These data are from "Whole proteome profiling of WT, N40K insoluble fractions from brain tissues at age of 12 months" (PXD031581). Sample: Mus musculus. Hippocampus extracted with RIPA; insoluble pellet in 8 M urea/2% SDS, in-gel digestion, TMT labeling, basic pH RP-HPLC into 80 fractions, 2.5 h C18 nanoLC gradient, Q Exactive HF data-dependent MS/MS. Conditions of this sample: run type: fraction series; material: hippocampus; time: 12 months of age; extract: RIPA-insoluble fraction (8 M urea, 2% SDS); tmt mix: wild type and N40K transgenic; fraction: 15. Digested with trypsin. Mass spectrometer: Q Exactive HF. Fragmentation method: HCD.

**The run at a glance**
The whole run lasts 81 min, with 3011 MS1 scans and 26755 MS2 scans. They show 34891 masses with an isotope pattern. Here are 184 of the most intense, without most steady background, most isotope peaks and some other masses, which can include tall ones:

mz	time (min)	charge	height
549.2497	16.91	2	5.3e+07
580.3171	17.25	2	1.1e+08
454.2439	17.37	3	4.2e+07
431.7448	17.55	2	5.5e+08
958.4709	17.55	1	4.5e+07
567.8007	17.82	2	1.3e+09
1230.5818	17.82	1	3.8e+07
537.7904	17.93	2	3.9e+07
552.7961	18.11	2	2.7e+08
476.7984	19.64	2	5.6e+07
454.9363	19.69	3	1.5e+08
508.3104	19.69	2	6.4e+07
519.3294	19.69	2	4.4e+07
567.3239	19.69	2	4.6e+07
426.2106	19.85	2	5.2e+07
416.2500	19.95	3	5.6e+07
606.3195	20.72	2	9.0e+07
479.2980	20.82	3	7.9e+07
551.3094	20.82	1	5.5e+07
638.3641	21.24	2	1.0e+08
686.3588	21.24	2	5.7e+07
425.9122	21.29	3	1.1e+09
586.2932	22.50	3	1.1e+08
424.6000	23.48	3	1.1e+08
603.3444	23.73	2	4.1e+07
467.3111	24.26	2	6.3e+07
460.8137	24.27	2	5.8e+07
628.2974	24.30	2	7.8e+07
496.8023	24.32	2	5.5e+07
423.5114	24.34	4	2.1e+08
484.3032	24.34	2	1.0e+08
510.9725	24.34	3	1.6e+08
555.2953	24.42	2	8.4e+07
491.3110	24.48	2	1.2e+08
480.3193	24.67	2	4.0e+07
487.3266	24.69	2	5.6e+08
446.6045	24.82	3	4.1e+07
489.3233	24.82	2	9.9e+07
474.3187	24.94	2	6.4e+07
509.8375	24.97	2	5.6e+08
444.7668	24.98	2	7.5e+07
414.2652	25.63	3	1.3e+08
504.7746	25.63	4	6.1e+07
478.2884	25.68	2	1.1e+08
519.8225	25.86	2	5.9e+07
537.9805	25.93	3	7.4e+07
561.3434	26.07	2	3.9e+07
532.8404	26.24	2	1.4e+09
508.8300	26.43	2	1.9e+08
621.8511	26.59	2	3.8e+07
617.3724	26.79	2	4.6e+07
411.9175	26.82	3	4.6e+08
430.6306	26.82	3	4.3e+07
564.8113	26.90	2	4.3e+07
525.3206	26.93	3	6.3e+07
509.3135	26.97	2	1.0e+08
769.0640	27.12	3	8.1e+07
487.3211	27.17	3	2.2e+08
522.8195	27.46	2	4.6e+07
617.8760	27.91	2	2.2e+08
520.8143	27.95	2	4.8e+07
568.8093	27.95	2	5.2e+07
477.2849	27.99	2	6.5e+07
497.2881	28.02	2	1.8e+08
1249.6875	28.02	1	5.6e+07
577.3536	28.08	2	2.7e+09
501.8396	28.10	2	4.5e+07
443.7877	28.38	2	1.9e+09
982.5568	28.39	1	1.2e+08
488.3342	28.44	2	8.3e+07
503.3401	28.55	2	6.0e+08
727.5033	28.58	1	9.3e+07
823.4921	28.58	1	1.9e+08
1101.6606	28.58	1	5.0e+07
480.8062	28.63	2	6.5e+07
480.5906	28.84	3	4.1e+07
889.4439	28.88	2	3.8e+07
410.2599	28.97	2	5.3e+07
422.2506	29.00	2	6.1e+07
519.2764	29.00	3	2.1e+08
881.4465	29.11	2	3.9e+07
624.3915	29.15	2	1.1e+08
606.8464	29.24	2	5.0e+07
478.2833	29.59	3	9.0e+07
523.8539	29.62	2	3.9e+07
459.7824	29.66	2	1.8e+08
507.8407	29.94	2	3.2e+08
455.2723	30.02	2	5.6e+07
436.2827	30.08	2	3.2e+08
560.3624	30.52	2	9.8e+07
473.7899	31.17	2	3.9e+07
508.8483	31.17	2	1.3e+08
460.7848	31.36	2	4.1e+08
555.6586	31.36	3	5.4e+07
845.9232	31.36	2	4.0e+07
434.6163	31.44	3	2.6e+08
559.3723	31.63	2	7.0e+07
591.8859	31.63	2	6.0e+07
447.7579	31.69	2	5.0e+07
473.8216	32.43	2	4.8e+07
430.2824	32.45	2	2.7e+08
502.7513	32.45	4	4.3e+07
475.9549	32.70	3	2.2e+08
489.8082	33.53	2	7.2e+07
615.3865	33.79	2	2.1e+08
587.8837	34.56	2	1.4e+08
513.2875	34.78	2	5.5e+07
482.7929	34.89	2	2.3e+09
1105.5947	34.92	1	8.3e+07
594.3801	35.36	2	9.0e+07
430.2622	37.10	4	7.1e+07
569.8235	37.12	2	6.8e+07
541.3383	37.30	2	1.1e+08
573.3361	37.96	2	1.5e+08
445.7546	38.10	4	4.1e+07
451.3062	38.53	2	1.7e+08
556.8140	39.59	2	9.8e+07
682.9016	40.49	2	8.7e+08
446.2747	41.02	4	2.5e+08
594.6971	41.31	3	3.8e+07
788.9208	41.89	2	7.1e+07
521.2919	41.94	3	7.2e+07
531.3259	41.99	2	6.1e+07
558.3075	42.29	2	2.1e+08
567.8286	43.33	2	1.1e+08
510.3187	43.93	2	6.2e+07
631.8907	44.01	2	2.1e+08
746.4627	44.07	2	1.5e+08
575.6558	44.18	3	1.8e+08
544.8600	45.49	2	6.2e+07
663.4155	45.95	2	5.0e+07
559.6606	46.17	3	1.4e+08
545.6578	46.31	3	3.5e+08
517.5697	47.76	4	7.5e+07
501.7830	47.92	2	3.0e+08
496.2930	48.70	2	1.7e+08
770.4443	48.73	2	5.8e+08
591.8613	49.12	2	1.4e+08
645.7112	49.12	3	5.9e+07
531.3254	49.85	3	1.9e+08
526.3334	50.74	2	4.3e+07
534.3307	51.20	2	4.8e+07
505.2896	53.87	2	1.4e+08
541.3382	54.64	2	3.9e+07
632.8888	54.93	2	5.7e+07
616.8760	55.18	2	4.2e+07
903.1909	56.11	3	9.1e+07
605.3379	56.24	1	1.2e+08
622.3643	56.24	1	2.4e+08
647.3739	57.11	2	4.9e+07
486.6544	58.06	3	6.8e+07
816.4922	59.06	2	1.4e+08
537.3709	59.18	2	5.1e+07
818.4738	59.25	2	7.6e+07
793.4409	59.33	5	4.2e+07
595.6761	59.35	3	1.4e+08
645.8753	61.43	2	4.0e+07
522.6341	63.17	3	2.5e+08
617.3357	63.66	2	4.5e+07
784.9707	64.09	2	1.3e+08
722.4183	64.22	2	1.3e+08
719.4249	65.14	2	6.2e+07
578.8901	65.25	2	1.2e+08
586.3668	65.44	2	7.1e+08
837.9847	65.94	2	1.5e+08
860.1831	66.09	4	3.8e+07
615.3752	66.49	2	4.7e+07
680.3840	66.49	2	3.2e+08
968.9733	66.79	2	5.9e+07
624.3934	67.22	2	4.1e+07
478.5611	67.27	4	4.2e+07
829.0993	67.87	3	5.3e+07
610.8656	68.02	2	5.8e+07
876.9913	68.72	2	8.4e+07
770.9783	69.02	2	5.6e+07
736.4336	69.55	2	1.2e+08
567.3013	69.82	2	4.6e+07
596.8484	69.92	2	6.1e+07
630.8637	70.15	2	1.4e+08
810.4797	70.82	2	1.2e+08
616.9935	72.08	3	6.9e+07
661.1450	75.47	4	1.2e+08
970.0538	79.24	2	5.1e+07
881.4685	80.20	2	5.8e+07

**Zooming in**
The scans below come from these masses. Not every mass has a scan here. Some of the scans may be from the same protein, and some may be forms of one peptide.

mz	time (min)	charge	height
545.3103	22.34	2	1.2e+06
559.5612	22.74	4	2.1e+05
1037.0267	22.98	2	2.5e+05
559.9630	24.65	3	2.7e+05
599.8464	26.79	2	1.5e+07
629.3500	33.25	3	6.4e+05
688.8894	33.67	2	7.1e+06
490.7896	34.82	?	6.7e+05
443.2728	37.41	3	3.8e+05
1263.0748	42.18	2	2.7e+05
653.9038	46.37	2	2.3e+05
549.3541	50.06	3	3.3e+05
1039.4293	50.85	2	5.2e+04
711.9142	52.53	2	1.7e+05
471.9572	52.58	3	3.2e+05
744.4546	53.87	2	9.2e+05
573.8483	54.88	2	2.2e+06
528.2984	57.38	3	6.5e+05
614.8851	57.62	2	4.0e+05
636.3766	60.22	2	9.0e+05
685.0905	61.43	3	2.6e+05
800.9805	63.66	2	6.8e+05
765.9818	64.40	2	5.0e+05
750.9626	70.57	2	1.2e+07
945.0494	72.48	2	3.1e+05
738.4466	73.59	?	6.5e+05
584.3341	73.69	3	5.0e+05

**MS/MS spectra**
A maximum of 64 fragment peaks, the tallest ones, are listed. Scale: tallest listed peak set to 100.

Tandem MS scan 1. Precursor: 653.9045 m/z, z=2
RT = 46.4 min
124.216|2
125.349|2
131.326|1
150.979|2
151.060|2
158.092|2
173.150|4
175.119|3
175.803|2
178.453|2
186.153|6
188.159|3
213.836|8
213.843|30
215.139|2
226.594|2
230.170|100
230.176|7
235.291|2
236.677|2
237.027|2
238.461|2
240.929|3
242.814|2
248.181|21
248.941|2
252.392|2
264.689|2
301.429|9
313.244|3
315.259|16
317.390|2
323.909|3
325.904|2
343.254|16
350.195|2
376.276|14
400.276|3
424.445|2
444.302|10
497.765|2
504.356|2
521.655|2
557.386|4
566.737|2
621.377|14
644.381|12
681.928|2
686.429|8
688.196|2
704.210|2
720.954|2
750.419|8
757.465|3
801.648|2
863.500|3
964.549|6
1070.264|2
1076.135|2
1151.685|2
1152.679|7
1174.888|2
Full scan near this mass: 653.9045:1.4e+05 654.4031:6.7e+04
Peptide matches:
1. [TMT6plex]-ITLEGSTK[TMT6plex] | almost certain, 98%
Source protein: Sodium channel regulatory subunit beta-4 (Scn4b, Q7M729)
Identified fragments:
- y(1), 376.276
- y(4), 621.377
- y(5), 750.419
- y(6), 863.500
- y(7), 964.549
- b(1), 343.254
- b(2), 444.302
- b(3), 557.386
- b(4), 686.429
- a(1), 315.259
- cleaved tag, 230.170

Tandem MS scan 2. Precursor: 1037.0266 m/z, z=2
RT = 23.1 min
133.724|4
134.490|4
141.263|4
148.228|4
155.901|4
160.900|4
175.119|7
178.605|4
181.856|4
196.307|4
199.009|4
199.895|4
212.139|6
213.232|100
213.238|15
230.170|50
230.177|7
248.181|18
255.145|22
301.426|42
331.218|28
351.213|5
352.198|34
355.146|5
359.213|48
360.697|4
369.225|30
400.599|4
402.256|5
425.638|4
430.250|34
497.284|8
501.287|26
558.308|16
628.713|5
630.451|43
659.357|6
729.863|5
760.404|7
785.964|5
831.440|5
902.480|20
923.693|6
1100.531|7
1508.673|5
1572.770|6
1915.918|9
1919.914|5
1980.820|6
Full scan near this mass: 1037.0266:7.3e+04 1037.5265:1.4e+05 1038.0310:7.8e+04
Peptide matches:
1. [TMT6plex]-EAAGTTAAAGTGGTTEQPPR | almost certain, 99%
Source protein: U4/U6.U5 tri-snRNP-associated protein 1 (Sart1, Q9Z315)
Identified fragments:
- y(1), 175.119
- y(3), 369.225
- y(4), 497.284
- y(11), 1100.531
- y(17), 1572.770
- b(1), 359.213
- b(2), 430.250
- b(3), 501.287
- b(4), 558.308
- b(5), 659.357
- b(6), 760.404
- b(7), 831.440
- b(8), 902.480
- y(2)-NH3, 255.145
- y(3)-H2O, 351.213
- y(3)-NH3, 352.198
- a(1), 331.218
- a(2), 402.256
- cleaved tag, 230.170

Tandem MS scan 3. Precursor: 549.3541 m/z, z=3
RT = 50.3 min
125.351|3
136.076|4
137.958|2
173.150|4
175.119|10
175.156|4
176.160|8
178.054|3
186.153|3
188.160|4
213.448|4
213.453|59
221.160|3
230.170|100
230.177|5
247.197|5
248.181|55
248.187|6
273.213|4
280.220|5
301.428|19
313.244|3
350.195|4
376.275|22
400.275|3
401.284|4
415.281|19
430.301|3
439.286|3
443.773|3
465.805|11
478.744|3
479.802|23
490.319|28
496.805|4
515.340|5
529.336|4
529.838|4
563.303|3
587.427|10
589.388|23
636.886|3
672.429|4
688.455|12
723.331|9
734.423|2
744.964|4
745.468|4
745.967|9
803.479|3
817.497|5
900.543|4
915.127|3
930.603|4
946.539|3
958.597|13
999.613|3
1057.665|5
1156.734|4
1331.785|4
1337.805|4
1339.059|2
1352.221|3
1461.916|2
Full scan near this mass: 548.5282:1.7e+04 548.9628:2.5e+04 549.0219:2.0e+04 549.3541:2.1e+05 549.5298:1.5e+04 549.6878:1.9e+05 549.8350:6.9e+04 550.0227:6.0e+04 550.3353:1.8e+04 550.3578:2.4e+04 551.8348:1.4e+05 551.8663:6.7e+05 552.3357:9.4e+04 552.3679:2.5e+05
Peptide matches:
1. [TMT6plex]-K[TMT6plex]LEEVVNK[TMT6plex] | almost certain, 99%
Source protein: Zinc finger CCCH domain-containing protein 15 (Zc3h15, Q3TIV5)
Identified fragments:
- y(1), 376.275
- y(2), 490.319
- y(3), 589.388
- y(4), 688.455
- y(5), 817.497
- y(6), 946.539
- b(1), 587.427
- b(3) 2+, 415.281
- b(4), 958.597
- b(4) 2+, 479.802
- b(5), 1057.665
- b(5) 2+, 529.336
- b(6), 1156.734
- a(4), 930.603
- cleaved tag, 230.170
- b(5) 2+ isotope, 529.838

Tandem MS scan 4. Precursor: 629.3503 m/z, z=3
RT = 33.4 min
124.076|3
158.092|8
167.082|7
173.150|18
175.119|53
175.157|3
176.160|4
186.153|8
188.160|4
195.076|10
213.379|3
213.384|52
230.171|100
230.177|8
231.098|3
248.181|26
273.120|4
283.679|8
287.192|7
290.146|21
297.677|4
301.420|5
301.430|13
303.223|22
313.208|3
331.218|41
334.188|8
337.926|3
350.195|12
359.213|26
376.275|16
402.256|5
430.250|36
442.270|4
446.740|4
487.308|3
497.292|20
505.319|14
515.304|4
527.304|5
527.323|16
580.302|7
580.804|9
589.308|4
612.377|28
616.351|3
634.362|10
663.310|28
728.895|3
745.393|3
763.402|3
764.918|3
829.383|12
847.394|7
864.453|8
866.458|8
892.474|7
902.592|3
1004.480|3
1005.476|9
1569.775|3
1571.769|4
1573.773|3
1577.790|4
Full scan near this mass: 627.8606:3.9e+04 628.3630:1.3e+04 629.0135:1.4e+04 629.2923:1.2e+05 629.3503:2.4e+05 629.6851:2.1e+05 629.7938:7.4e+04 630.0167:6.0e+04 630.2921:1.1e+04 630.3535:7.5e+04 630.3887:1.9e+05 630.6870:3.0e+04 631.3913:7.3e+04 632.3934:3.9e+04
Peptide matches:
1. [TMT6plex]-EAPPRELTEEEK[TMT6plex] | almost certain, 99%
Source protein: Cytoplasmic dynein 1 intermediate chain 1 (Dync1i1, O88485)
Identified fragments:
- y(1), 376.275
- y(2), 505.319
- y(3), 634.362
- y(4), 763.402
- y(5), 864.453
- y(10) 2+, 728.895
- b(1), 359.213
- b(2), 430.250
- b(3), 527.304
- y(2)-H2O, 487.308
- y(3)-H2O, 616.351
- y(4)-H2O, 745.393
- b(6)-NH3, 892.474
- b(6)-NH3 2+, 446.740
- a(1), 331.218
- a(2), 402.256
- cleaved tag, 230.171

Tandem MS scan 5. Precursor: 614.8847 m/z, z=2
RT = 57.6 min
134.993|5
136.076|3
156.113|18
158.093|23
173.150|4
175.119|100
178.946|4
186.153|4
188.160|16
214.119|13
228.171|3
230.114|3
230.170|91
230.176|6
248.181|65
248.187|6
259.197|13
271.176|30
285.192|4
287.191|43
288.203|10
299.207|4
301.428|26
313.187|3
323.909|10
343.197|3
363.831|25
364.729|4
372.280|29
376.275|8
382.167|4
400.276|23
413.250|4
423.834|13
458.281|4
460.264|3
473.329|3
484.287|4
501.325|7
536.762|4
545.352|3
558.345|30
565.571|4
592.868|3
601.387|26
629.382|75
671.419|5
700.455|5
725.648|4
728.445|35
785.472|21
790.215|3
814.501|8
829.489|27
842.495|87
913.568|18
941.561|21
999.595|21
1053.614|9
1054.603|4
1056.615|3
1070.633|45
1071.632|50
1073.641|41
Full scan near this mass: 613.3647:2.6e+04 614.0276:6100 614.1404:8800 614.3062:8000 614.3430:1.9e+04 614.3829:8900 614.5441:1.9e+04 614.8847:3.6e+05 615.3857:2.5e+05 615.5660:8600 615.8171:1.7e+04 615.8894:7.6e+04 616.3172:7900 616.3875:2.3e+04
Peptide matches:
1. [TMT6plex]-GLTGAVGGVIR | almost certain, 99%
Source protein: Autophagy-related protein 2 homolog A (Atg2a, Q6P4T0)
Identified fragments:
- y(1), 175.119
- y(2), 288.203
- y(7), 671.419
- y(9), 829.489
- b(1), 287.191
- b(2), 400.276
- b(3), 501.325
- b(4), 558.345
- b(5), 629.382
- b(6), 728.445
- b(7), 785.472
- b(8), 842.495
- b(9), 941.561
- y(1)-NH3, 158.093
- y(2)-NH3, 271.176
- y(5)-NH3, 484.287
- a(1), 259.197
- a(2), 372.280
- a(3), 473.329
- a(5), 601.387
- a(6), 700.455
- a(8), 814.501
- a(9), 913.568
- VGG internal, 214.119
- TGA internal, 230.114
- VGGV internal, 313.187
- LTGA internal, 343.197
- cleaved tag, 230.170

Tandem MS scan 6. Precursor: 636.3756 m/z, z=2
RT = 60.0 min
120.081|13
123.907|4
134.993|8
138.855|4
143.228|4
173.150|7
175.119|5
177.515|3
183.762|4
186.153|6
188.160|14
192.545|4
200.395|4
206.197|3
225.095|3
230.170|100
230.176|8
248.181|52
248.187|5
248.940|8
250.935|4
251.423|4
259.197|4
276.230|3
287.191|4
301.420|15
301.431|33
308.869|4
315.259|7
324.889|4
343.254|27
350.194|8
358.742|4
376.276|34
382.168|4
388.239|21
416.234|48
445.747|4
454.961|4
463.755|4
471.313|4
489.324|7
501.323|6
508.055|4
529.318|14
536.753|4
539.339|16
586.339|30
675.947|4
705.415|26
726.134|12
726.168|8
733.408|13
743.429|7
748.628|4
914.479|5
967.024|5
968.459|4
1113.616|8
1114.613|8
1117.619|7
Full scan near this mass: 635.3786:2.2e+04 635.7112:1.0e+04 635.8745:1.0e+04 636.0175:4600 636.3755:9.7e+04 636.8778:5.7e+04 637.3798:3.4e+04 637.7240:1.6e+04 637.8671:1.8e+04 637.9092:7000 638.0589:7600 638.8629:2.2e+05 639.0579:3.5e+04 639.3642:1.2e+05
Peptide matches:
1. [TMT6plex]-GELGFYK[TMT6plex] | almost certain, 98%
Source protein: Spectrin beta chain (Sptbn4, Q8VIE5)
Identified fragments:
- y(1), 376.276
- y(2), 539.339
- y(4), 743.429
- b(1), 287.191
- b(2), 416.234
- b(3), 529.318
- b(4), 586.339
- b(5), 733.408
- a(1), 259.197
- a(2), 388.239
- a(3), 501.323
- a(5), 705.415
- imm(F), 120.081
- cleaved tag, 230.170

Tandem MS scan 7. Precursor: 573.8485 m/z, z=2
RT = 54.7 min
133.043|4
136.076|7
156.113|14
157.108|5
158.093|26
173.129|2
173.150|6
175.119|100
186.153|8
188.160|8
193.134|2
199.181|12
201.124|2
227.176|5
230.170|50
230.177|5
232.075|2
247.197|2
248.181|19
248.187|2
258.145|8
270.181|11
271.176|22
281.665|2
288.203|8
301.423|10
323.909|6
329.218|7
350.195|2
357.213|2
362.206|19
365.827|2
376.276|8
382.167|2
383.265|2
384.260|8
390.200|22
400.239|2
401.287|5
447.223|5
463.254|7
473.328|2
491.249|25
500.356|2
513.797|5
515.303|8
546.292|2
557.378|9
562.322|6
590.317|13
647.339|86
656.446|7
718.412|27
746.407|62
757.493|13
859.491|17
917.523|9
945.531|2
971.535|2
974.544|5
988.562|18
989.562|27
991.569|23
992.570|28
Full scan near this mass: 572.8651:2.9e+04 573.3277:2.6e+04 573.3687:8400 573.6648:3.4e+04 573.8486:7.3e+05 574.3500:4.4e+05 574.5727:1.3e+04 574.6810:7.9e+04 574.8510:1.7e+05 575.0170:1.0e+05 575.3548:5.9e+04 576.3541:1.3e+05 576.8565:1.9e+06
Peptide matches:
1. [TMT6plex]-C[Carbamidomethyl]TVGVLLR | almost certain, 99%
Source protein: ATP-dependent RNA helicase A (Dhx9, O70133)
Identified fragments:
- y(1), 175.119
- y(2), 288.203
- y(3), 401.287
- y(4), 500.356
- y(5), 557.378
- y(6), 656.446
- y(7), 757.493
- b(1), 390.200
- b(2), 491.249
- b(3), 590.317
- b(4), 647.339
- b(5), 746.407
- b(6), 859.491
- y(1)-H2O, 157.108
- y(1)-NH3, 158.093
- y(2)-NH3, 271.176
- y(3)-NH3, 384.260
- a(1), 362.206
- a(2), 463.254
- a(3), 562.322
- a(5), 718.412
- TV-CO internal, 173.129
- LL-CO internal, 199.181
- TV internal, 201.124
- LL internal, 227.176
- TVG internal, 258.145
- GVL internal, 270.181
- TVGV internal, 357.213
- GVLL internal, 383.265
- imm(C(cam)), 133.043
- cleaved tag, 230.170

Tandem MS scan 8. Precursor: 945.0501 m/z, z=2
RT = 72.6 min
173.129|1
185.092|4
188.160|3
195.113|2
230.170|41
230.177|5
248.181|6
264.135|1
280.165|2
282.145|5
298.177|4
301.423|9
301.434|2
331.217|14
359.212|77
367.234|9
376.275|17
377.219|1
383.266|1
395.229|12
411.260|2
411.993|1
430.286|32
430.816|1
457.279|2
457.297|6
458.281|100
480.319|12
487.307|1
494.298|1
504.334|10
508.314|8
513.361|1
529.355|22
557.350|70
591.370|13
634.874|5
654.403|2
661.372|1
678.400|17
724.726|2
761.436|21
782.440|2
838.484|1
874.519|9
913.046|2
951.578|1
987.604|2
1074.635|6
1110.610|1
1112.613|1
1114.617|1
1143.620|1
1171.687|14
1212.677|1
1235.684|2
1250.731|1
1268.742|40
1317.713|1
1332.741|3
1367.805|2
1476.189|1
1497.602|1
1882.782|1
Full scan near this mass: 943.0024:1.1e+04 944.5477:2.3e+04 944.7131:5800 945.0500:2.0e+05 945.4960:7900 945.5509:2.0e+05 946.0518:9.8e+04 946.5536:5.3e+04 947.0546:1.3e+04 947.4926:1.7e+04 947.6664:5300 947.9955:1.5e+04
Peptide matches:
1. [TMT6plex]-EVVPPSIIM[Oxidation]SSQK[TMT6plex] | almost certain, 99%
Source protein: NADH dehydrogenase [ubiquinone] 1 alpha subcomplex subunit 7 (Ndufa7, Q9Z1P6)
Identified fragments:
- y(1), 376.275
- y(2), 504.334
- y(3), 591.370
- y(4), 678.400
- y(9), 1235.684
- y(10), 1332.741
- b(1), 359.212
- b(2), 458.281
- b(3), 557.350
- b(4), 654.403
- b(6), 838.484
- b(7), 951.578
- y(2)-NH3, 487.307
- y(4)-NH3, 661.372
- y(5)-CH4SO, 761.436
- y(6)-CH4SO, 874.519
- y(7)-CH4SO, 987.604
- y(8)-CH4SO, 1074.635
- y(9)-CH4SO, 1171.687
- y(10)-CH4SO, 1268.742
- y(11)-CH4SO, 1367.805
- a(1), 331.217
- a(2), 430.286
- a(3), 529.355
- precursor-CH4SO 2+, 913.046
- PS internal, 185.092
- PP internal, 195.113
- PPS-H2O internal, 264.135
- PSI-H2O internal, 280.165
- PPS internal, 282.145
- PSI internal, 298.177
- PPSI internal, 395.229
- PSII internal, 411.260
- PPSII internal, 508.314
- cleaved tag, 230.170

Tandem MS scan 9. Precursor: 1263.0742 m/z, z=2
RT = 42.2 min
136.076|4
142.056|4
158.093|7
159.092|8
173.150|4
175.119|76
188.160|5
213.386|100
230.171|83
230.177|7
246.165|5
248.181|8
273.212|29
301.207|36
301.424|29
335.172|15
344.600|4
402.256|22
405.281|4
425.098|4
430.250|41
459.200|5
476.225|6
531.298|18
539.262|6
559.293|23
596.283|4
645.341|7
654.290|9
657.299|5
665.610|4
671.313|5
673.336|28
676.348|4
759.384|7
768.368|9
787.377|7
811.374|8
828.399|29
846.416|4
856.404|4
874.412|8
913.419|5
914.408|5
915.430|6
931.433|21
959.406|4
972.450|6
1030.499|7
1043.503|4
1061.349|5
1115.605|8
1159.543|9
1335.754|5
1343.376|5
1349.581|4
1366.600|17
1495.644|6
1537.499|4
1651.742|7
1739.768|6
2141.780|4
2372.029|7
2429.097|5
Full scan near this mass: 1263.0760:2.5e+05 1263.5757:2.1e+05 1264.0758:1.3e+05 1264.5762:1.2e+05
Peptide matches:
1. [TMT6plex]-AEENNSGVESSGYGSPGPTWDR | almost certain, 99%
Source protein: ATP-dependent RNA helicase A (Dhx9, O70133)
Identified fragments:
- y(1), 175.119
- y(3), 476.225
- y(7), 828.399
- y(8), 915.430
- y(9), 972.450
- y(13), 1366.600
- y(14), 1495.644
- y(16), 1651.742
- b(1), 301.207
- b(2), 430.250
- b(3), 559.293
- b(4), 673.336
- b(5), 787.377
- b(6), 874.412
- b(7), 931.433
- b(8), 1030.499
- b(9), 1159.543
- y(1)-NH3, 158.093
- y(3)-NH3, 459.200
- y(5)-NH3, 657.299
- y(7)-NH3, 811.374
- y(13)-NH3, 1349.581
- b(6)-H2O, 856.404
- b(7)-H2O, 913.419
- b(7)-NH3, 914.408
- a(1), 273.212
- a(2), 402.256
- a(3), 531.298
- a(4), 645.341
- a(5), 759.384
- a(6), 846.416
- PGPTW internal, 539.262
- PGPTWD internal, 654.290
- imm(Y), 136.076
- imm(W), 159.092
- cleaved tag, 230.171

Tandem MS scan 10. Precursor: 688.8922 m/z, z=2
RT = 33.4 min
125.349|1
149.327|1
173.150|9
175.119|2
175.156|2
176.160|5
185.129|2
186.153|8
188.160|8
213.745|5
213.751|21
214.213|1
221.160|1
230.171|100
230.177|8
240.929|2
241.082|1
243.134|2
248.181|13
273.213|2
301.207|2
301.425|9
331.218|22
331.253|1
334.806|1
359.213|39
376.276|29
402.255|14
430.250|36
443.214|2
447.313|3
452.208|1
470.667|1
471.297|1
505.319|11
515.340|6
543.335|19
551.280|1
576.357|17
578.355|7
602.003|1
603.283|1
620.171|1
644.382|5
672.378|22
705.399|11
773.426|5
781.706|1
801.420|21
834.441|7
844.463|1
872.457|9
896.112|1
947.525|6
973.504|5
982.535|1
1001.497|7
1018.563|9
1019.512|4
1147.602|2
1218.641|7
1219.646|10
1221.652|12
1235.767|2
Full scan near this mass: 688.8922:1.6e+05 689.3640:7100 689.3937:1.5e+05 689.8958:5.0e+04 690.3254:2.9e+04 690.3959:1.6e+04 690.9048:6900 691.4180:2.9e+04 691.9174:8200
Peptide matches:
1. [TMT6plex]-EALEEAEK[TMT6plex] | almost certain, 99%
Source protein: Laminin subunit beta-1 (Lamb1, P02469)
Identified fragments:
- y(1), 376.276
- y(2), 505.319
- y(3), 576.357
- y(4), 705.399
- y(5), 834.441
- y(6), 947.525
- y(7), 1018.563
- b(1), 359.213
- b(2), 430.250
- b(3), 543.335
- b(4), 672.378
- b(5), 801.420
- b(6), 872.457
- b(7), 1001.497
- a(1), 331.218
- a(2), 402.255
- a(3), 515.340
- a(4), 644.382
- a(5), 773.426
- a(6), 844.463
- a(7), 973.504
- AL internal, 185.129
- LE internal, 243.134
- ALEE internal, 443.214
- cleaved tag, 230.171

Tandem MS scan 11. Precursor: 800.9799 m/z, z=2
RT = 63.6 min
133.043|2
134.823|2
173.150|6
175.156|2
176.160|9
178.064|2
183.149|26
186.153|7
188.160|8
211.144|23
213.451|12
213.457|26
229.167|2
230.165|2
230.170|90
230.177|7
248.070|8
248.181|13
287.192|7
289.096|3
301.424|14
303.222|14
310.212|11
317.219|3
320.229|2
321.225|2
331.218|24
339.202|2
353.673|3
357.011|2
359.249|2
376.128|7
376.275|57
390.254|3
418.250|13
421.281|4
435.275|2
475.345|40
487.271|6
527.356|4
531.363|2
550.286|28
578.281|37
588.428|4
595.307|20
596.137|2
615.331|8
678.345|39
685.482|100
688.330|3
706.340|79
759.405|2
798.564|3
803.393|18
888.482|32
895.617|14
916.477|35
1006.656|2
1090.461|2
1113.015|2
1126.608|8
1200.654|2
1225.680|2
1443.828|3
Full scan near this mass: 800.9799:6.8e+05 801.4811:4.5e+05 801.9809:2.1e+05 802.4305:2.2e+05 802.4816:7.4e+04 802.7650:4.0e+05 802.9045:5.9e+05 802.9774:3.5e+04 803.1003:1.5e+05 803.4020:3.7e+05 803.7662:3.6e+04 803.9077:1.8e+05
Peptide matches:
1. [TMT6plex]-TSC[Carbamidomethyl]QPIPIVK[TMT6plex] | almost certain, 99%
Source protein: Metabotropic glutamate receptor 4 (Grm4, Q68EF4)
Identified fragments:
- y(1), 376.275
- y(2), 475.345
- y(3), 588.428
- y(4), 685.482
- y(5), 798.564
- y(6), 895.617
- b(1), 331.218
- b(2), 418.250
- b(3), 578.281
- b(4), 706.340
- b(5), 803.393
- b(6), 916.477
- b(8), 1126.608
- b(9), 1225.680
- y(1)-NH3, 359.249
- y(7)-NH3, 1006.656
- b(4)-H2O, 688.330
- a(1), 303.222
- a(2), 390.254
- a(3), 550.286
- a(4), 678.345
- a(6), 888.482
- PI-CO internal, 183.149
- PI internal, 211.144
- SC[Carbamidomethyl] internal, 248.070
- C[Carbamidomethyl]Q internal, 289.096
- PIV internal, 310.212
- QPI internal, 339.202
- SC[Carbamidomethyl]Q internal, 376.128
- PIPI internal, 421.281
- imm(C(cam)), 133.043
- cleaved tag, 230.170

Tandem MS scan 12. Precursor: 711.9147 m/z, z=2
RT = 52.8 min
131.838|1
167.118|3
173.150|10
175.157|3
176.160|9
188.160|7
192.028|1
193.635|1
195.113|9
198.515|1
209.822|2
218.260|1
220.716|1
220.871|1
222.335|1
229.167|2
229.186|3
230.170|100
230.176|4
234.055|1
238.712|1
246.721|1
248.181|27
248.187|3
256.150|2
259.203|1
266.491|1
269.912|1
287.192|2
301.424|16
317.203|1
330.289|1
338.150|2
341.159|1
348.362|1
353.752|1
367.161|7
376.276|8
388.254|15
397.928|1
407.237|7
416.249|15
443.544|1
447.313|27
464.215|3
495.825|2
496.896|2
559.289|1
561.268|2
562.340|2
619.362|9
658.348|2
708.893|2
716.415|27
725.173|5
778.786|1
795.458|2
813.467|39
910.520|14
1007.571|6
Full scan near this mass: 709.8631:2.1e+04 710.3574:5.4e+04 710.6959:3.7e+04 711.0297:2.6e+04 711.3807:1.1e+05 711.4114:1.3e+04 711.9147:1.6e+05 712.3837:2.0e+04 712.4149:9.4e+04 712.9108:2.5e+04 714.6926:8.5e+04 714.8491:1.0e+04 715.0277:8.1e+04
Peptide matches:
1. [TMT6plex]-WPPPPGDAK[TMT6plex] | almost certain, 99%
Source protein: Receptor-type tyrosine-protein phosphatase N2 (Ptprn2, P80560)
Identified fragments:
- y(1), 376.276
- y(2), 447.313
- y(3), 562.340
- y(4), 619.362
- y(5), 716.415
- y(6), 813.467
- y(6) 2+, 407.237
- y(7), 910.520
- y(8), 1007.571
- b(1), 416.249
- y(6)-H2O, 795.458
- a(1), 388.254
- PP-CO internal, 167.118
- PP internal, 195.113
- PPGD internal, 367.161
- PPPGD internal, 464.215
- PPPPGD internal, 561.268
- cleaved tag, 230.170

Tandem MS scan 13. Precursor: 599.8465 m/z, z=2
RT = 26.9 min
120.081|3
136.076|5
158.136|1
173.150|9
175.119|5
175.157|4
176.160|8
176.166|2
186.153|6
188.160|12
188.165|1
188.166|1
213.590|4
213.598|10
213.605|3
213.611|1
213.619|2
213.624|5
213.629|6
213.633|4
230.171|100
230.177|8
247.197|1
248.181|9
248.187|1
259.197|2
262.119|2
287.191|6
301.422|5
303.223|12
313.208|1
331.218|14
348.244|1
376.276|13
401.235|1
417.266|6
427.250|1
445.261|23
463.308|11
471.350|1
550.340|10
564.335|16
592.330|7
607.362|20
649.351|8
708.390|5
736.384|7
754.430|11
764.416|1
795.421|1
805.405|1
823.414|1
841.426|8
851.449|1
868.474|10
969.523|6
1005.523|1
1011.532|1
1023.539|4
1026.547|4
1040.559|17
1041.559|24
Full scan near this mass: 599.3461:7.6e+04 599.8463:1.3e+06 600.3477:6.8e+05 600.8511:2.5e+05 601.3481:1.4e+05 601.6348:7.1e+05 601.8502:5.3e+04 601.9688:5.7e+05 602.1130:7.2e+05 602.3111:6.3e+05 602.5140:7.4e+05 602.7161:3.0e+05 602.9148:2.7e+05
Peptide matches:
1. [TMT6plex]-TNFGSSK[TMT6plex] | almost certain, 99%
Source protein: Kalirin (Kalrn, A2CG49) (or a close relative)
Identified fragments:
- y(1), 376.276
- y(2), 463.308
- y(3), 550.340
- y(4), 607.362
- y(5), 754.430
- y(6), 868.474
- b(1), 331.218
- b(2), 445.261
- b(3), 592.330
- b(4), 649.351
- b(5), 736.384
- b(6), 823.414
- y(6)-NH3, 851.449
- b(2)-H2O, 427.250
- b(6)-H2O, 805.405
- a(1), 303.223
- a(2), 417.266
- a(3), 564.335
- a(5), 708.390
- a(6), 795.421
- imm(F), 120.081
- cleaved tag, 230.171

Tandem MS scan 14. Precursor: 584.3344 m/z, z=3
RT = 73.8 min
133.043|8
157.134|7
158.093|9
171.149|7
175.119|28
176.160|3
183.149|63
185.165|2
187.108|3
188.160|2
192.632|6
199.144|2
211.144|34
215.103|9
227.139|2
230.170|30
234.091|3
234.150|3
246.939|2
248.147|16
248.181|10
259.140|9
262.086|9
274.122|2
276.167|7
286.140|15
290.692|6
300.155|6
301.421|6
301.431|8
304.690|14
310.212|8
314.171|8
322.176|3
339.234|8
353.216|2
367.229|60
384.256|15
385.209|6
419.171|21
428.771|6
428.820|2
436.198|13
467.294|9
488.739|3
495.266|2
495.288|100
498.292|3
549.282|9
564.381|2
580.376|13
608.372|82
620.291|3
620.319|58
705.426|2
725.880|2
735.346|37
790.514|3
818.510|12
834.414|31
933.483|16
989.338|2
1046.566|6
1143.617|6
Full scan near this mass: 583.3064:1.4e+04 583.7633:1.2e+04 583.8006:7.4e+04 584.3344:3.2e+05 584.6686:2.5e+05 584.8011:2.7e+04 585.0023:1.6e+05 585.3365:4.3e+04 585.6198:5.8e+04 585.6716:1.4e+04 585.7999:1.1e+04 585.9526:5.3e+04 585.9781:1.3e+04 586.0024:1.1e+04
Peptide matches:
1. [TMT6plex]-HQLPLVVDAIC[Carbamidomethyl]TR | almost certain, 99%
Source protein: Rabankyrin-5 (Ankfy1, Q810B6)
Identified fragments:
- y(1), 175.119
- y(2), 276.167
- y(3), 436.198
- y(4), 549.282
- y(5), 620.319
- y(6), 735.346
- y(7), 834.414
- y(8), 933.483
- y(9), 1046.566
- y(10), 1143.617
- b(1), 367.229
- b(2), 495.288
- b(2) 2+, 248.147
- b(3), 608.372
- b(3) 2+, 304.690
- b(4), 705.426
- b(4) 2+, 353.216
- b(5), 818.510
- y(1)-NH3, 158.093
- y(2)-NH3, 259.140
- y(3)-NH3, 419.171
- a(1), 339.234
- a(2), 467.294
- a(3), 580.376
- a(5), 790.514
- VV-CO internal, 171.149
- LP-CO internal, 183.149
- VD-CO internal, 187.108
- VV internal, 199.144
- LP internal, 211.144
- VD internal, 215.103
- C[Carbamidomethyl]T-CO internal, 234.091
- C[Carbamidomethyl]T internal, 262.086
- IC[Carbamidomethyl] internal, 274.122
- VDA internal, 286.140
- DAI internal, 300.155
- PLV internal, 310.212
- VVD internal, 314.171
- VVDA internal, 385.209
- imm(C(cam)), 133.043
- cleaved tag, 230.170

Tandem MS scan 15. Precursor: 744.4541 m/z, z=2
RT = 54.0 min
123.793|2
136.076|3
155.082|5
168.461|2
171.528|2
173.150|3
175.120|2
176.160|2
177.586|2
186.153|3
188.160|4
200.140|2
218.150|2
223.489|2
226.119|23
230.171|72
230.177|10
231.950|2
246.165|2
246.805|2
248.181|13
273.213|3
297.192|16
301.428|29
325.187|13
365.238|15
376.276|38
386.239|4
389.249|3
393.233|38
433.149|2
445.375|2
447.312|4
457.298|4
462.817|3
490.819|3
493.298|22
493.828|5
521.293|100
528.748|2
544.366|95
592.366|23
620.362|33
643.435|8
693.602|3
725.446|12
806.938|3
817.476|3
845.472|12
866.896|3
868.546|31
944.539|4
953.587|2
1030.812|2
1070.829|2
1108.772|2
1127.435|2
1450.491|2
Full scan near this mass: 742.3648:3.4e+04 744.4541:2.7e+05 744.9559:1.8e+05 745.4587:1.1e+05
Peptide matches:
1. [TMT6plex]-YQVPGAVPAK[TMT6plex] | almost certain, 99%
Source protein: Phospholipase D1 (Pld1, Q9Z280)
Identified fragments:
- y(1), 376.276
- y(2), 447.312
- y(3), 544.366
- y(4), 643.435
- y(7), 868.546
- b(1), 393.233
- b(2), 521.293
- b(3), 620.362
- b(6), 845.472
- b(7), 944.539
- a(1), 365.238
- a(2), 493.298
- a(3), 592.366
- a(6), 817.476
- PG internal, 155.082
- PGA internal, 226.119
- QVP internal, 325.187
- imm(Y), 136.076
- cleaved tag, 230.171

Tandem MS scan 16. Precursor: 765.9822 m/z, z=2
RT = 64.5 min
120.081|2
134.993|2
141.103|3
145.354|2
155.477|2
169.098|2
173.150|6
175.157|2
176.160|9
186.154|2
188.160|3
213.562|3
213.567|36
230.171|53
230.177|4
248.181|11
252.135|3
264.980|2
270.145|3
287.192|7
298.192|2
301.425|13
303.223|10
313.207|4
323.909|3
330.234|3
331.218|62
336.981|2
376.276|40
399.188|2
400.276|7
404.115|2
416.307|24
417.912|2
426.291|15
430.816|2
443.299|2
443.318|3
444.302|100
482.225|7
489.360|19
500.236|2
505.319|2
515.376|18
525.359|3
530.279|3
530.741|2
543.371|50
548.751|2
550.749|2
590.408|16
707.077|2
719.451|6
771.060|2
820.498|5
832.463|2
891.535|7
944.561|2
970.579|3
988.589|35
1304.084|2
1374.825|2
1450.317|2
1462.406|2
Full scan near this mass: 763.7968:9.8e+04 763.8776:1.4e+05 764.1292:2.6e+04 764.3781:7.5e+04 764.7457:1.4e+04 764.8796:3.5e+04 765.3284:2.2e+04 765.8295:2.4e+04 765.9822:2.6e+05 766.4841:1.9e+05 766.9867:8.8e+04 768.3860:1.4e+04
Peptide matches:
1. [TMT6plex]-TLVPATETIK[TMT6plex] | almost certain, 99%
Source protein: Prosaposin (Psap, Q61207)
Identified fragments:
- y(1), 376.276
- y(2), 489.360
- y(3), 590.408
- y(4), 719.451
- y(5), 820.498
- y(6), 891.535
- y(7), 988.589
- b(1), 331.218
- b(2), 444.302
- b(3), 543.371
- y(7)-H2O, 970.579
- b(2)-H2O, 426.291
- b(3)-H2O, 525.359
- a(1), 303.223
- a(2), 416.307
- a(3), 515.376
- PA-CO internal, 141.103
- PA internal, 169.098
- PAT-H2O internal, 252.135
- PAT internal, 270.145
- PATE internal, 399.188
- PATET internal, 500.236
- cleaved tag, 230.171

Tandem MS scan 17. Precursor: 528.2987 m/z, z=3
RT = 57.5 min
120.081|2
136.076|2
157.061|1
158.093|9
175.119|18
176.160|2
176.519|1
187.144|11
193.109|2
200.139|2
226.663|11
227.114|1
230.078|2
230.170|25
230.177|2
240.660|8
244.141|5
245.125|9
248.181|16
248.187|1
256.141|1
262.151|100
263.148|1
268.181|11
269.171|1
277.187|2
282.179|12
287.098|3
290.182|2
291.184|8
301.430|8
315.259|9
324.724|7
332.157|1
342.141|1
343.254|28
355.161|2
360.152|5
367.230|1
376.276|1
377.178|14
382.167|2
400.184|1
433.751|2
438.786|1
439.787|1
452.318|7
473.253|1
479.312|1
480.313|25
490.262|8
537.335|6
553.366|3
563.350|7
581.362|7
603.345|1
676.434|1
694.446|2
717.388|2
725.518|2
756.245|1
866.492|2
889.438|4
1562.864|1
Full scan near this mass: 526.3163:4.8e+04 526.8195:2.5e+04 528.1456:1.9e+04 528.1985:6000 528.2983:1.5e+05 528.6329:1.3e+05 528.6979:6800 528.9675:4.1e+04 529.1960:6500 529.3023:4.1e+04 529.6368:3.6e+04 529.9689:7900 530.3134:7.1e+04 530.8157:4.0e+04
Peptide matches:
1. [TMT6plex]-LHTLGDNLLDSR | almost certain, 99%
Source protein: Laminin subunit beta-1 (Lamb1, P02469)
Identified fragments:
- y(1), 175.119
- y(2), 262.151
- y(3), 377.178
- y(4), 490.262
- y(5), 603.345
- y(6), 717.388
- y(8), 889.438
- b(1), 343.254
- b(2), 480.313
- b(2) 2+, 240.660
- b(3), 581.362
- b(3) 2+, 291.184
- b(4), 694.446
- b(6), 866.492
- b(6) 2+, 433.751
- y(1)-NH3, 158.093
- y(2)-H2O, 244.141
- y(2)-NH3, 245.125
- y(3)-NH3, 360.152
- b(3)-H2O, 563.350
- b(3)-H2O 2+, 282.179
- b(4)-H2O, 676.434
- b(5)-H2O 2+, 367.230
- a(1), 315.259
- a(2), 452.318
- a(3), 553.366
- DN internal, 230.078
- GDN internal, 287.098
- LGDN internal, 400.184
- cleaved tag, 230.170

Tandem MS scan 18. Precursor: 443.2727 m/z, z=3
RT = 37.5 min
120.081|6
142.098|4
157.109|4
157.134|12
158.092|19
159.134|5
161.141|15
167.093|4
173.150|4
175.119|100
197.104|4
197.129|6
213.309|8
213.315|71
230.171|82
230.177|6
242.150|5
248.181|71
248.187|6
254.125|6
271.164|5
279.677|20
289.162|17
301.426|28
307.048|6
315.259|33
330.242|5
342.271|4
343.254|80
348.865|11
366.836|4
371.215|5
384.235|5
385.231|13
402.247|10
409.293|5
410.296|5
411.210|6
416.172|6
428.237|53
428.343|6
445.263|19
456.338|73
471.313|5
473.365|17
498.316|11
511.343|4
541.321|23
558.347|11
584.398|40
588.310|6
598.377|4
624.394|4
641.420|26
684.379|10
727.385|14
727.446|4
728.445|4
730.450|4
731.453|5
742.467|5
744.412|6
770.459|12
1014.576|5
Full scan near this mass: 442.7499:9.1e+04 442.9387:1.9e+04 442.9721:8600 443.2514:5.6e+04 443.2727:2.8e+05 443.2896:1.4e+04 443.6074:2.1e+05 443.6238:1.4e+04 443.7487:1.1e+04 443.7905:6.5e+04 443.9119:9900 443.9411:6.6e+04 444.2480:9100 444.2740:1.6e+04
Peptide matches:
1. [TMT6plex]-ILQGELGGRR | almost certain, 99%
Source protein: Spectrin beta chain (Sptbn4, Q8VIE5)
Identified fragments:
- y(1), 175.119
- y(4), 445.263
- y(5), 558.347
- y(5) 2+, 279.677
- y(7), 744.412
- b(1), 343.254
- b(2), 456.338
- b(3), 584.398
- b(4), 641.420
- b(5), 770.459
- y(1)-H2O, 157.109
- y(1)-NH3, 158.092
- y(3)-NH3, 371.215
- y(4)-NH3, 428.237
- y(5)-NH3, 541.321
- y(5)-NH3 2+, 271.164
- y(7)-NH3, 727.385
- b(4)-NH3, 624.394
- a(1), 315.259
- a(2), 428.343
- a(5), 742.467
- LQ internal, 242.150
- LGGR internal, 384.235
- cleaved tag, 230.171

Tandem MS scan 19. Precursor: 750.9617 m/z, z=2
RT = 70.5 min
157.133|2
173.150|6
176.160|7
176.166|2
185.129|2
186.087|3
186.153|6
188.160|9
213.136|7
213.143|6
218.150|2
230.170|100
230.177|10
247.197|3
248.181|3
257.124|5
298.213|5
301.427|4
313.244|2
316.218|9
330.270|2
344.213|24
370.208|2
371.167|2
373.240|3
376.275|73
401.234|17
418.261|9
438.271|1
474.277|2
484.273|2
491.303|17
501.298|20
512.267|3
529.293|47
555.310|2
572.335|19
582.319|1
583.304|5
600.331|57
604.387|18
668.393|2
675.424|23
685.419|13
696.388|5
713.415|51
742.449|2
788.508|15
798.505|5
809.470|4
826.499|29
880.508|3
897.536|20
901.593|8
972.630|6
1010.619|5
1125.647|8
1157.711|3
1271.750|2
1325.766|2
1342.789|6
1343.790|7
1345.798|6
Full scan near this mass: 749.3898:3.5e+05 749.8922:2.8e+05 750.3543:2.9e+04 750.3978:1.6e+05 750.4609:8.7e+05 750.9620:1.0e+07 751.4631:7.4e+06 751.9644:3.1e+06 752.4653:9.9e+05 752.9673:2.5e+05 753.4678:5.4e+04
Peptide matches:
1. [TMT6plex]-NGQALLALDK[TMT6plex] | almost certain, 99%
Source protein: Actin-binding LIM protein 1 (Ablim1, Q8K4G5)
Identified fragments:
- y(1), 376.275
- y(2), 491.303
- y(3), 604.387
- y(4), 675.424
- y(5), 788.508
- y(6), 901.593
- y(7), 972.630
- y(9), 1157.711
- b(1), 344.213
- b(2), 401.234
- b(3), 529.293
- b(4), 600.331
- b(5), 713.415
- b(6), 826.499
- b(7), 897.536
- b(8), 1010.619
- b(9), 1125.647
- y(2)-NH3, 474.277
- b(3)-NH3, 512.267
- b(4)-H2O, 582.319
- b(4)-NH3, 583.304
- b(5)-NH3, 696.388
- b(6)-NH3, 809.470
- b(7)-NH3, 880.508
- a(1), 316.218
- a(2), 373.240
- a(3), 501.298
- a(4), 572.335
- a(5), 685.419
- a(6), 798.505
- precursor-NH3 2+, 742.449
- AL-CO internal, 157.133
- AL internal, 185.129
- GQ internal, 186.087
- GQA internal, 257.124
- ALL internal, 298.213
- GQAL internal, 370.208
- cleaved tag, 230.170

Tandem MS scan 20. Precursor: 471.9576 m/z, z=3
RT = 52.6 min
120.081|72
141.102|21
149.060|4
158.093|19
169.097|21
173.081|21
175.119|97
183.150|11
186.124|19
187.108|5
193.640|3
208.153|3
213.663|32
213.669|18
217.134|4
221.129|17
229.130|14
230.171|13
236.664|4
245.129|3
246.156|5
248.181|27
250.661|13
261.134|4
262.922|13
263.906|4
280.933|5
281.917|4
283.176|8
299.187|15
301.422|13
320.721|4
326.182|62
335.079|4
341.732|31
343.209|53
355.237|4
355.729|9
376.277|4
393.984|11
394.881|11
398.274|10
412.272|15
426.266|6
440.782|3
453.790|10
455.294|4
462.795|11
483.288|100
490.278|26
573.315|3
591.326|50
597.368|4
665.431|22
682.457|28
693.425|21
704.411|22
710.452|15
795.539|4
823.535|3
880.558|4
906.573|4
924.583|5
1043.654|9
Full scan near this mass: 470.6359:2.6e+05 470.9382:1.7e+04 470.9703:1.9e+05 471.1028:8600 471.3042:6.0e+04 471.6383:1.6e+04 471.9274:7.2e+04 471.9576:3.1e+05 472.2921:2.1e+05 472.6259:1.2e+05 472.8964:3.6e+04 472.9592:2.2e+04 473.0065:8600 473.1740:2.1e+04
Peptide matches:
1. [TMT6plex]-RGGPILTFPAR | almost certain, 99%
Source protein: Kalirin (Kalrn, A2CG49) (or a close relative)
Identified fragments:
- y(1), 175.119
- y(2), 246.156
- y(3), 343.209
- y(4), 490.278
- y(5), 591.326
- y(6), 704.411
- b(1) 2+, 193.640
- b(3) 2+, 250.661
- b(4), 597.368
- b(4) 2+, 299.187
- b(5), 710.452
- b(5) 2+, 355.729
- b(6), 823.535
- b(6) 2+, 412.272
- b(7), 924.583
- b(7) 2+, 462.795
- y(1)-NH3, 158.093
- y(2)-NH3, 229.130
- y(3)-NH3, 326.182
- y(5)-H2O, 573.315
- b(2)-NH3, 426.266
- b(3)-NH3, 483.288
- b(5)-NH3, 693.425
- b(7)-H2O, 906.573
- b(7)-H2O 2+, 453.790
- a(5), 682.457
- a(6), 795.539
- PA-CO internal, 141.102
- PA internal, 169.097
- FP-CO internal, 217.134
- FP internal, 245.129
- imm(F), 120.081
- cleaved tag, 230.171

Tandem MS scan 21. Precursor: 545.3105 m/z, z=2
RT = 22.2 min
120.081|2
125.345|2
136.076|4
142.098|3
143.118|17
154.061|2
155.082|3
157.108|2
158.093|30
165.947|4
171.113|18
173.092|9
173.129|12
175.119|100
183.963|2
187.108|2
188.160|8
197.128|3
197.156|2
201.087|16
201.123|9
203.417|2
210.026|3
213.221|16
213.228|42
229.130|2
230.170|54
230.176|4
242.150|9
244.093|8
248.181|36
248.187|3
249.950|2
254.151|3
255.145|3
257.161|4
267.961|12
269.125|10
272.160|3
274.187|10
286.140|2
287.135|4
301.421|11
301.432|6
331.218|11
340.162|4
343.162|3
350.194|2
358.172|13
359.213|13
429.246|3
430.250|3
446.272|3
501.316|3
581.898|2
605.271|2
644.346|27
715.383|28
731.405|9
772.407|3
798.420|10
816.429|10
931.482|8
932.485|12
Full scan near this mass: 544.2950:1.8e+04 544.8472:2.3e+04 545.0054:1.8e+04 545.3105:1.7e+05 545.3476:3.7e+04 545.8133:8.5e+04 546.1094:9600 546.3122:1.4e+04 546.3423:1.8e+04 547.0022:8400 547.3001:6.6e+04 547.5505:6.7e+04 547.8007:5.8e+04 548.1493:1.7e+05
Peptide matches:
1. [TMT6plex]-EADVATVR | almost certain, 98%
Source protein: Secretogranin-1 (Chgb, P16014)
Identified fragments:
- y(1), 175.119
- y(2), 274.187
- y(4), 446.272
- y(7), 731.405
- b(1), 359.213
- b(2), 430.250
- b(4), 644.346
- b(5), 715.383
- b(6), 816.429
- y(1)-H2O, 157.108
- y(1)-NH3, 158.093
- y(2)-NH3, 257.161
- y(4)-NH3, 429.246
- b(6)-H2O, 798.420
- a(1), 331.218
- VAT-H2O internal, 254.151
- VAT internal, 272.160
- ADV internal, 286.140
- cleaved tag, 230.170

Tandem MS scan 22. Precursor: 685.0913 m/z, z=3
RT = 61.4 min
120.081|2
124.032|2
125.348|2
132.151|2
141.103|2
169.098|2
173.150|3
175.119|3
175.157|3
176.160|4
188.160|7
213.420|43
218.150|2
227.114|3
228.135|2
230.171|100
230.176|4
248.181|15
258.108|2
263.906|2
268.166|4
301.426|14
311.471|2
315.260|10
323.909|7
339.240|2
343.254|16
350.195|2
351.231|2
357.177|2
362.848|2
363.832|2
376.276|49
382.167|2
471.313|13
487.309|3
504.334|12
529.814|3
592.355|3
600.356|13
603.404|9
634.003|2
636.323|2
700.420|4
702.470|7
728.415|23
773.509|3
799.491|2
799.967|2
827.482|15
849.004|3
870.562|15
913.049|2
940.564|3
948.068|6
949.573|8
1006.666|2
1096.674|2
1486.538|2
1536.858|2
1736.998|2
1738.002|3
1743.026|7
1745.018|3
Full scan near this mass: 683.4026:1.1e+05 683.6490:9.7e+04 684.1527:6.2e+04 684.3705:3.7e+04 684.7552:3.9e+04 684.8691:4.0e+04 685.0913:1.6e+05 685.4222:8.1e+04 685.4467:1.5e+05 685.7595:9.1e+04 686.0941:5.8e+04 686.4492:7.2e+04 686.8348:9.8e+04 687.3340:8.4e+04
Peptide matches:
1. [TMT6plex]-LQEQVLSRPAVVQK[TMT6plex] | almost certain, 99%
Source protein: Large ribosomal subunit protein bL28m (Mrpl28, Q9D1B9)
Identified fragments:
- y(1), 376.276
- y(2), 504.334
- y(3), 603.404
- y(4), 702.470
- y(5), 773.509
- y(6), 870.562
- b(1), 343.254
- b(2), 471.313
- b(3), 600.356
- b(4), 728.415
- b(5), 827.482
- b(6), 940.564
- b(8) 2+, 592.355
- y(2)-NH3, 487.309
- y(8)-NH3, 1096.674
- a(1), 315.260
- a(4), 700.420
- a(5), 799.491
- PAV internal, 268.166
- EQV internal, 357.177
- cleaved tag, 230.171

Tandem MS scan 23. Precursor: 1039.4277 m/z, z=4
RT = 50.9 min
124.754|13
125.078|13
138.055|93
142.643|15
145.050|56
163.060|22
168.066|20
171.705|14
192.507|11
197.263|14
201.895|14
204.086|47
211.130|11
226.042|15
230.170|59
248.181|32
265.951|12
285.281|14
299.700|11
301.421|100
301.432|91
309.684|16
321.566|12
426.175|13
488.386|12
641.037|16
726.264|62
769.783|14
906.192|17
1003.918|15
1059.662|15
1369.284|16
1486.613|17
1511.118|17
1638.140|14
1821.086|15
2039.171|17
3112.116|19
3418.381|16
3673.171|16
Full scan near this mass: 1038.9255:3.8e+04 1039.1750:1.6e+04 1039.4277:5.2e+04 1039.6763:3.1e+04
Peptide matches: no peptide assigned

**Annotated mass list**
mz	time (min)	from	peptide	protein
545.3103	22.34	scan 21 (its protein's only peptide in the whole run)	[TMT6plex]-EADVATVR	Chgb (rests on one peptide)
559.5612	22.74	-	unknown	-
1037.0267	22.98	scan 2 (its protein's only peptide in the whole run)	[TMT6plex]-EAAGTTAAAGTGGTTEQPPR	Sart1 (rests on one peptide)
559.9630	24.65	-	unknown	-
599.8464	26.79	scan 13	[TMT6plex]-TNFGSSK[TMT6plex]	Kalrn (or a close relative)
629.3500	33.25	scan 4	[TMT6plex]-EAPPRELTEEEK[TMT6plex]	Dync1i1
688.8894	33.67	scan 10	[TMT6plex]-EALEEAEK[TMT6plex]	Lamb1
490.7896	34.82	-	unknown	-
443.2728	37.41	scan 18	[TMT6plex]-ILQGELGGRR	Sptbn4
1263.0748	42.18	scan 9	[TMT6plex]-AEENNSGVESSGYGSPGPTWDR	Dhx9
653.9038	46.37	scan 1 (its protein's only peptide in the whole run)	[TMT6plex]-ITLEGSTK[TMT6plex]	Scn4b (rests on one peptide)
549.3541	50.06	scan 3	[TMT6plex]-K[TMT6plex]LEEVVNK[TMT6plex]	Zc3h15
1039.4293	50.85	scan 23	unknown	-
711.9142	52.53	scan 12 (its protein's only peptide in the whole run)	[TMT6plex]-WPPPPGDAK[TMT6plex]	Ptprn2 (rests on one peptide)
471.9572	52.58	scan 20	[TMT6plex]-RGGPILTFPAR	Kalrn (or a close relative)
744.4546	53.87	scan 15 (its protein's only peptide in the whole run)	[TMT6plex]-YQVPGAVPAK[TMT6plex]	Pld1 (rests on one peptide)
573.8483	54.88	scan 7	[TMT6plex]-C[Carbamidomethyl]TVGVLLR	Dhx9
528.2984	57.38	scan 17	[TMT6plex]-LHTLGDNLLDSR	Lamb1
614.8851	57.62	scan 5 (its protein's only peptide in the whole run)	[TMT6plex]-GLTGAVGGVIR	Atg2a (rests on one peptide)
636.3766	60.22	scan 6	[TMT6plex]-GELGFYK[TMT6plex]	Sptbn4
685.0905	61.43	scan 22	[TMT6plex]-LQEQVLSRPAVVQK[TMT6plex]	Mrpl28
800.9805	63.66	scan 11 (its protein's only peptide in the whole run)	[TMT6plex]-TSC[Carbamidomethyl]QPIPIVK[TMT6plex]	Grm4 (rests on one peptide)
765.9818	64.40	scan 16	[TMT6plex]-TLVPATETIK[TMT6plex]	Psap
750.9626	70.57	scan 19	[TMT6plex]-NGQALLALDK[TMT6plex]	Ablim1
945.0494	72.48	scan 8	[TMT6plex]-EVVPPSIIM[Oxidation]SSQK[TMT6plex]	Ndufa7
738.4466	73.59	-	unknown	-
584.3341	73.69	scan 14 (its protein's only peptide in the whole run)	[TMT6plex]-HQLPLVVDAIC[Carbamidomethyl]TR	Ankfy1 (rests on one peptide)

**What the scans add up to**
- Scans 6 and 18: 2 peptides of Spectrin beta chain (Sptbn4, Q8VIE5). These scans cover residues 699-708 and 2449-2455 of its 2561 residues.
- Scans 7 and 9: 2 peptides of ATP-dependent RNA helicase A (Dhx9, O70133). These scans cover residues 122-143 and 491-498 of its 1380 residues.
- Scans 10 and 17: 2 peptides of Laminin subunit beta-1 (Lamb1, P02469). These scans cover residues 240-251 and 1597-1604 of its 1786 residues.
- Scans 13 and 20: 2 peptides of Kalirin (Kalrn, A2CG49). These scans cover residues 35-45 and 122-128 of its 2964 residues. Each could also come from a close relative.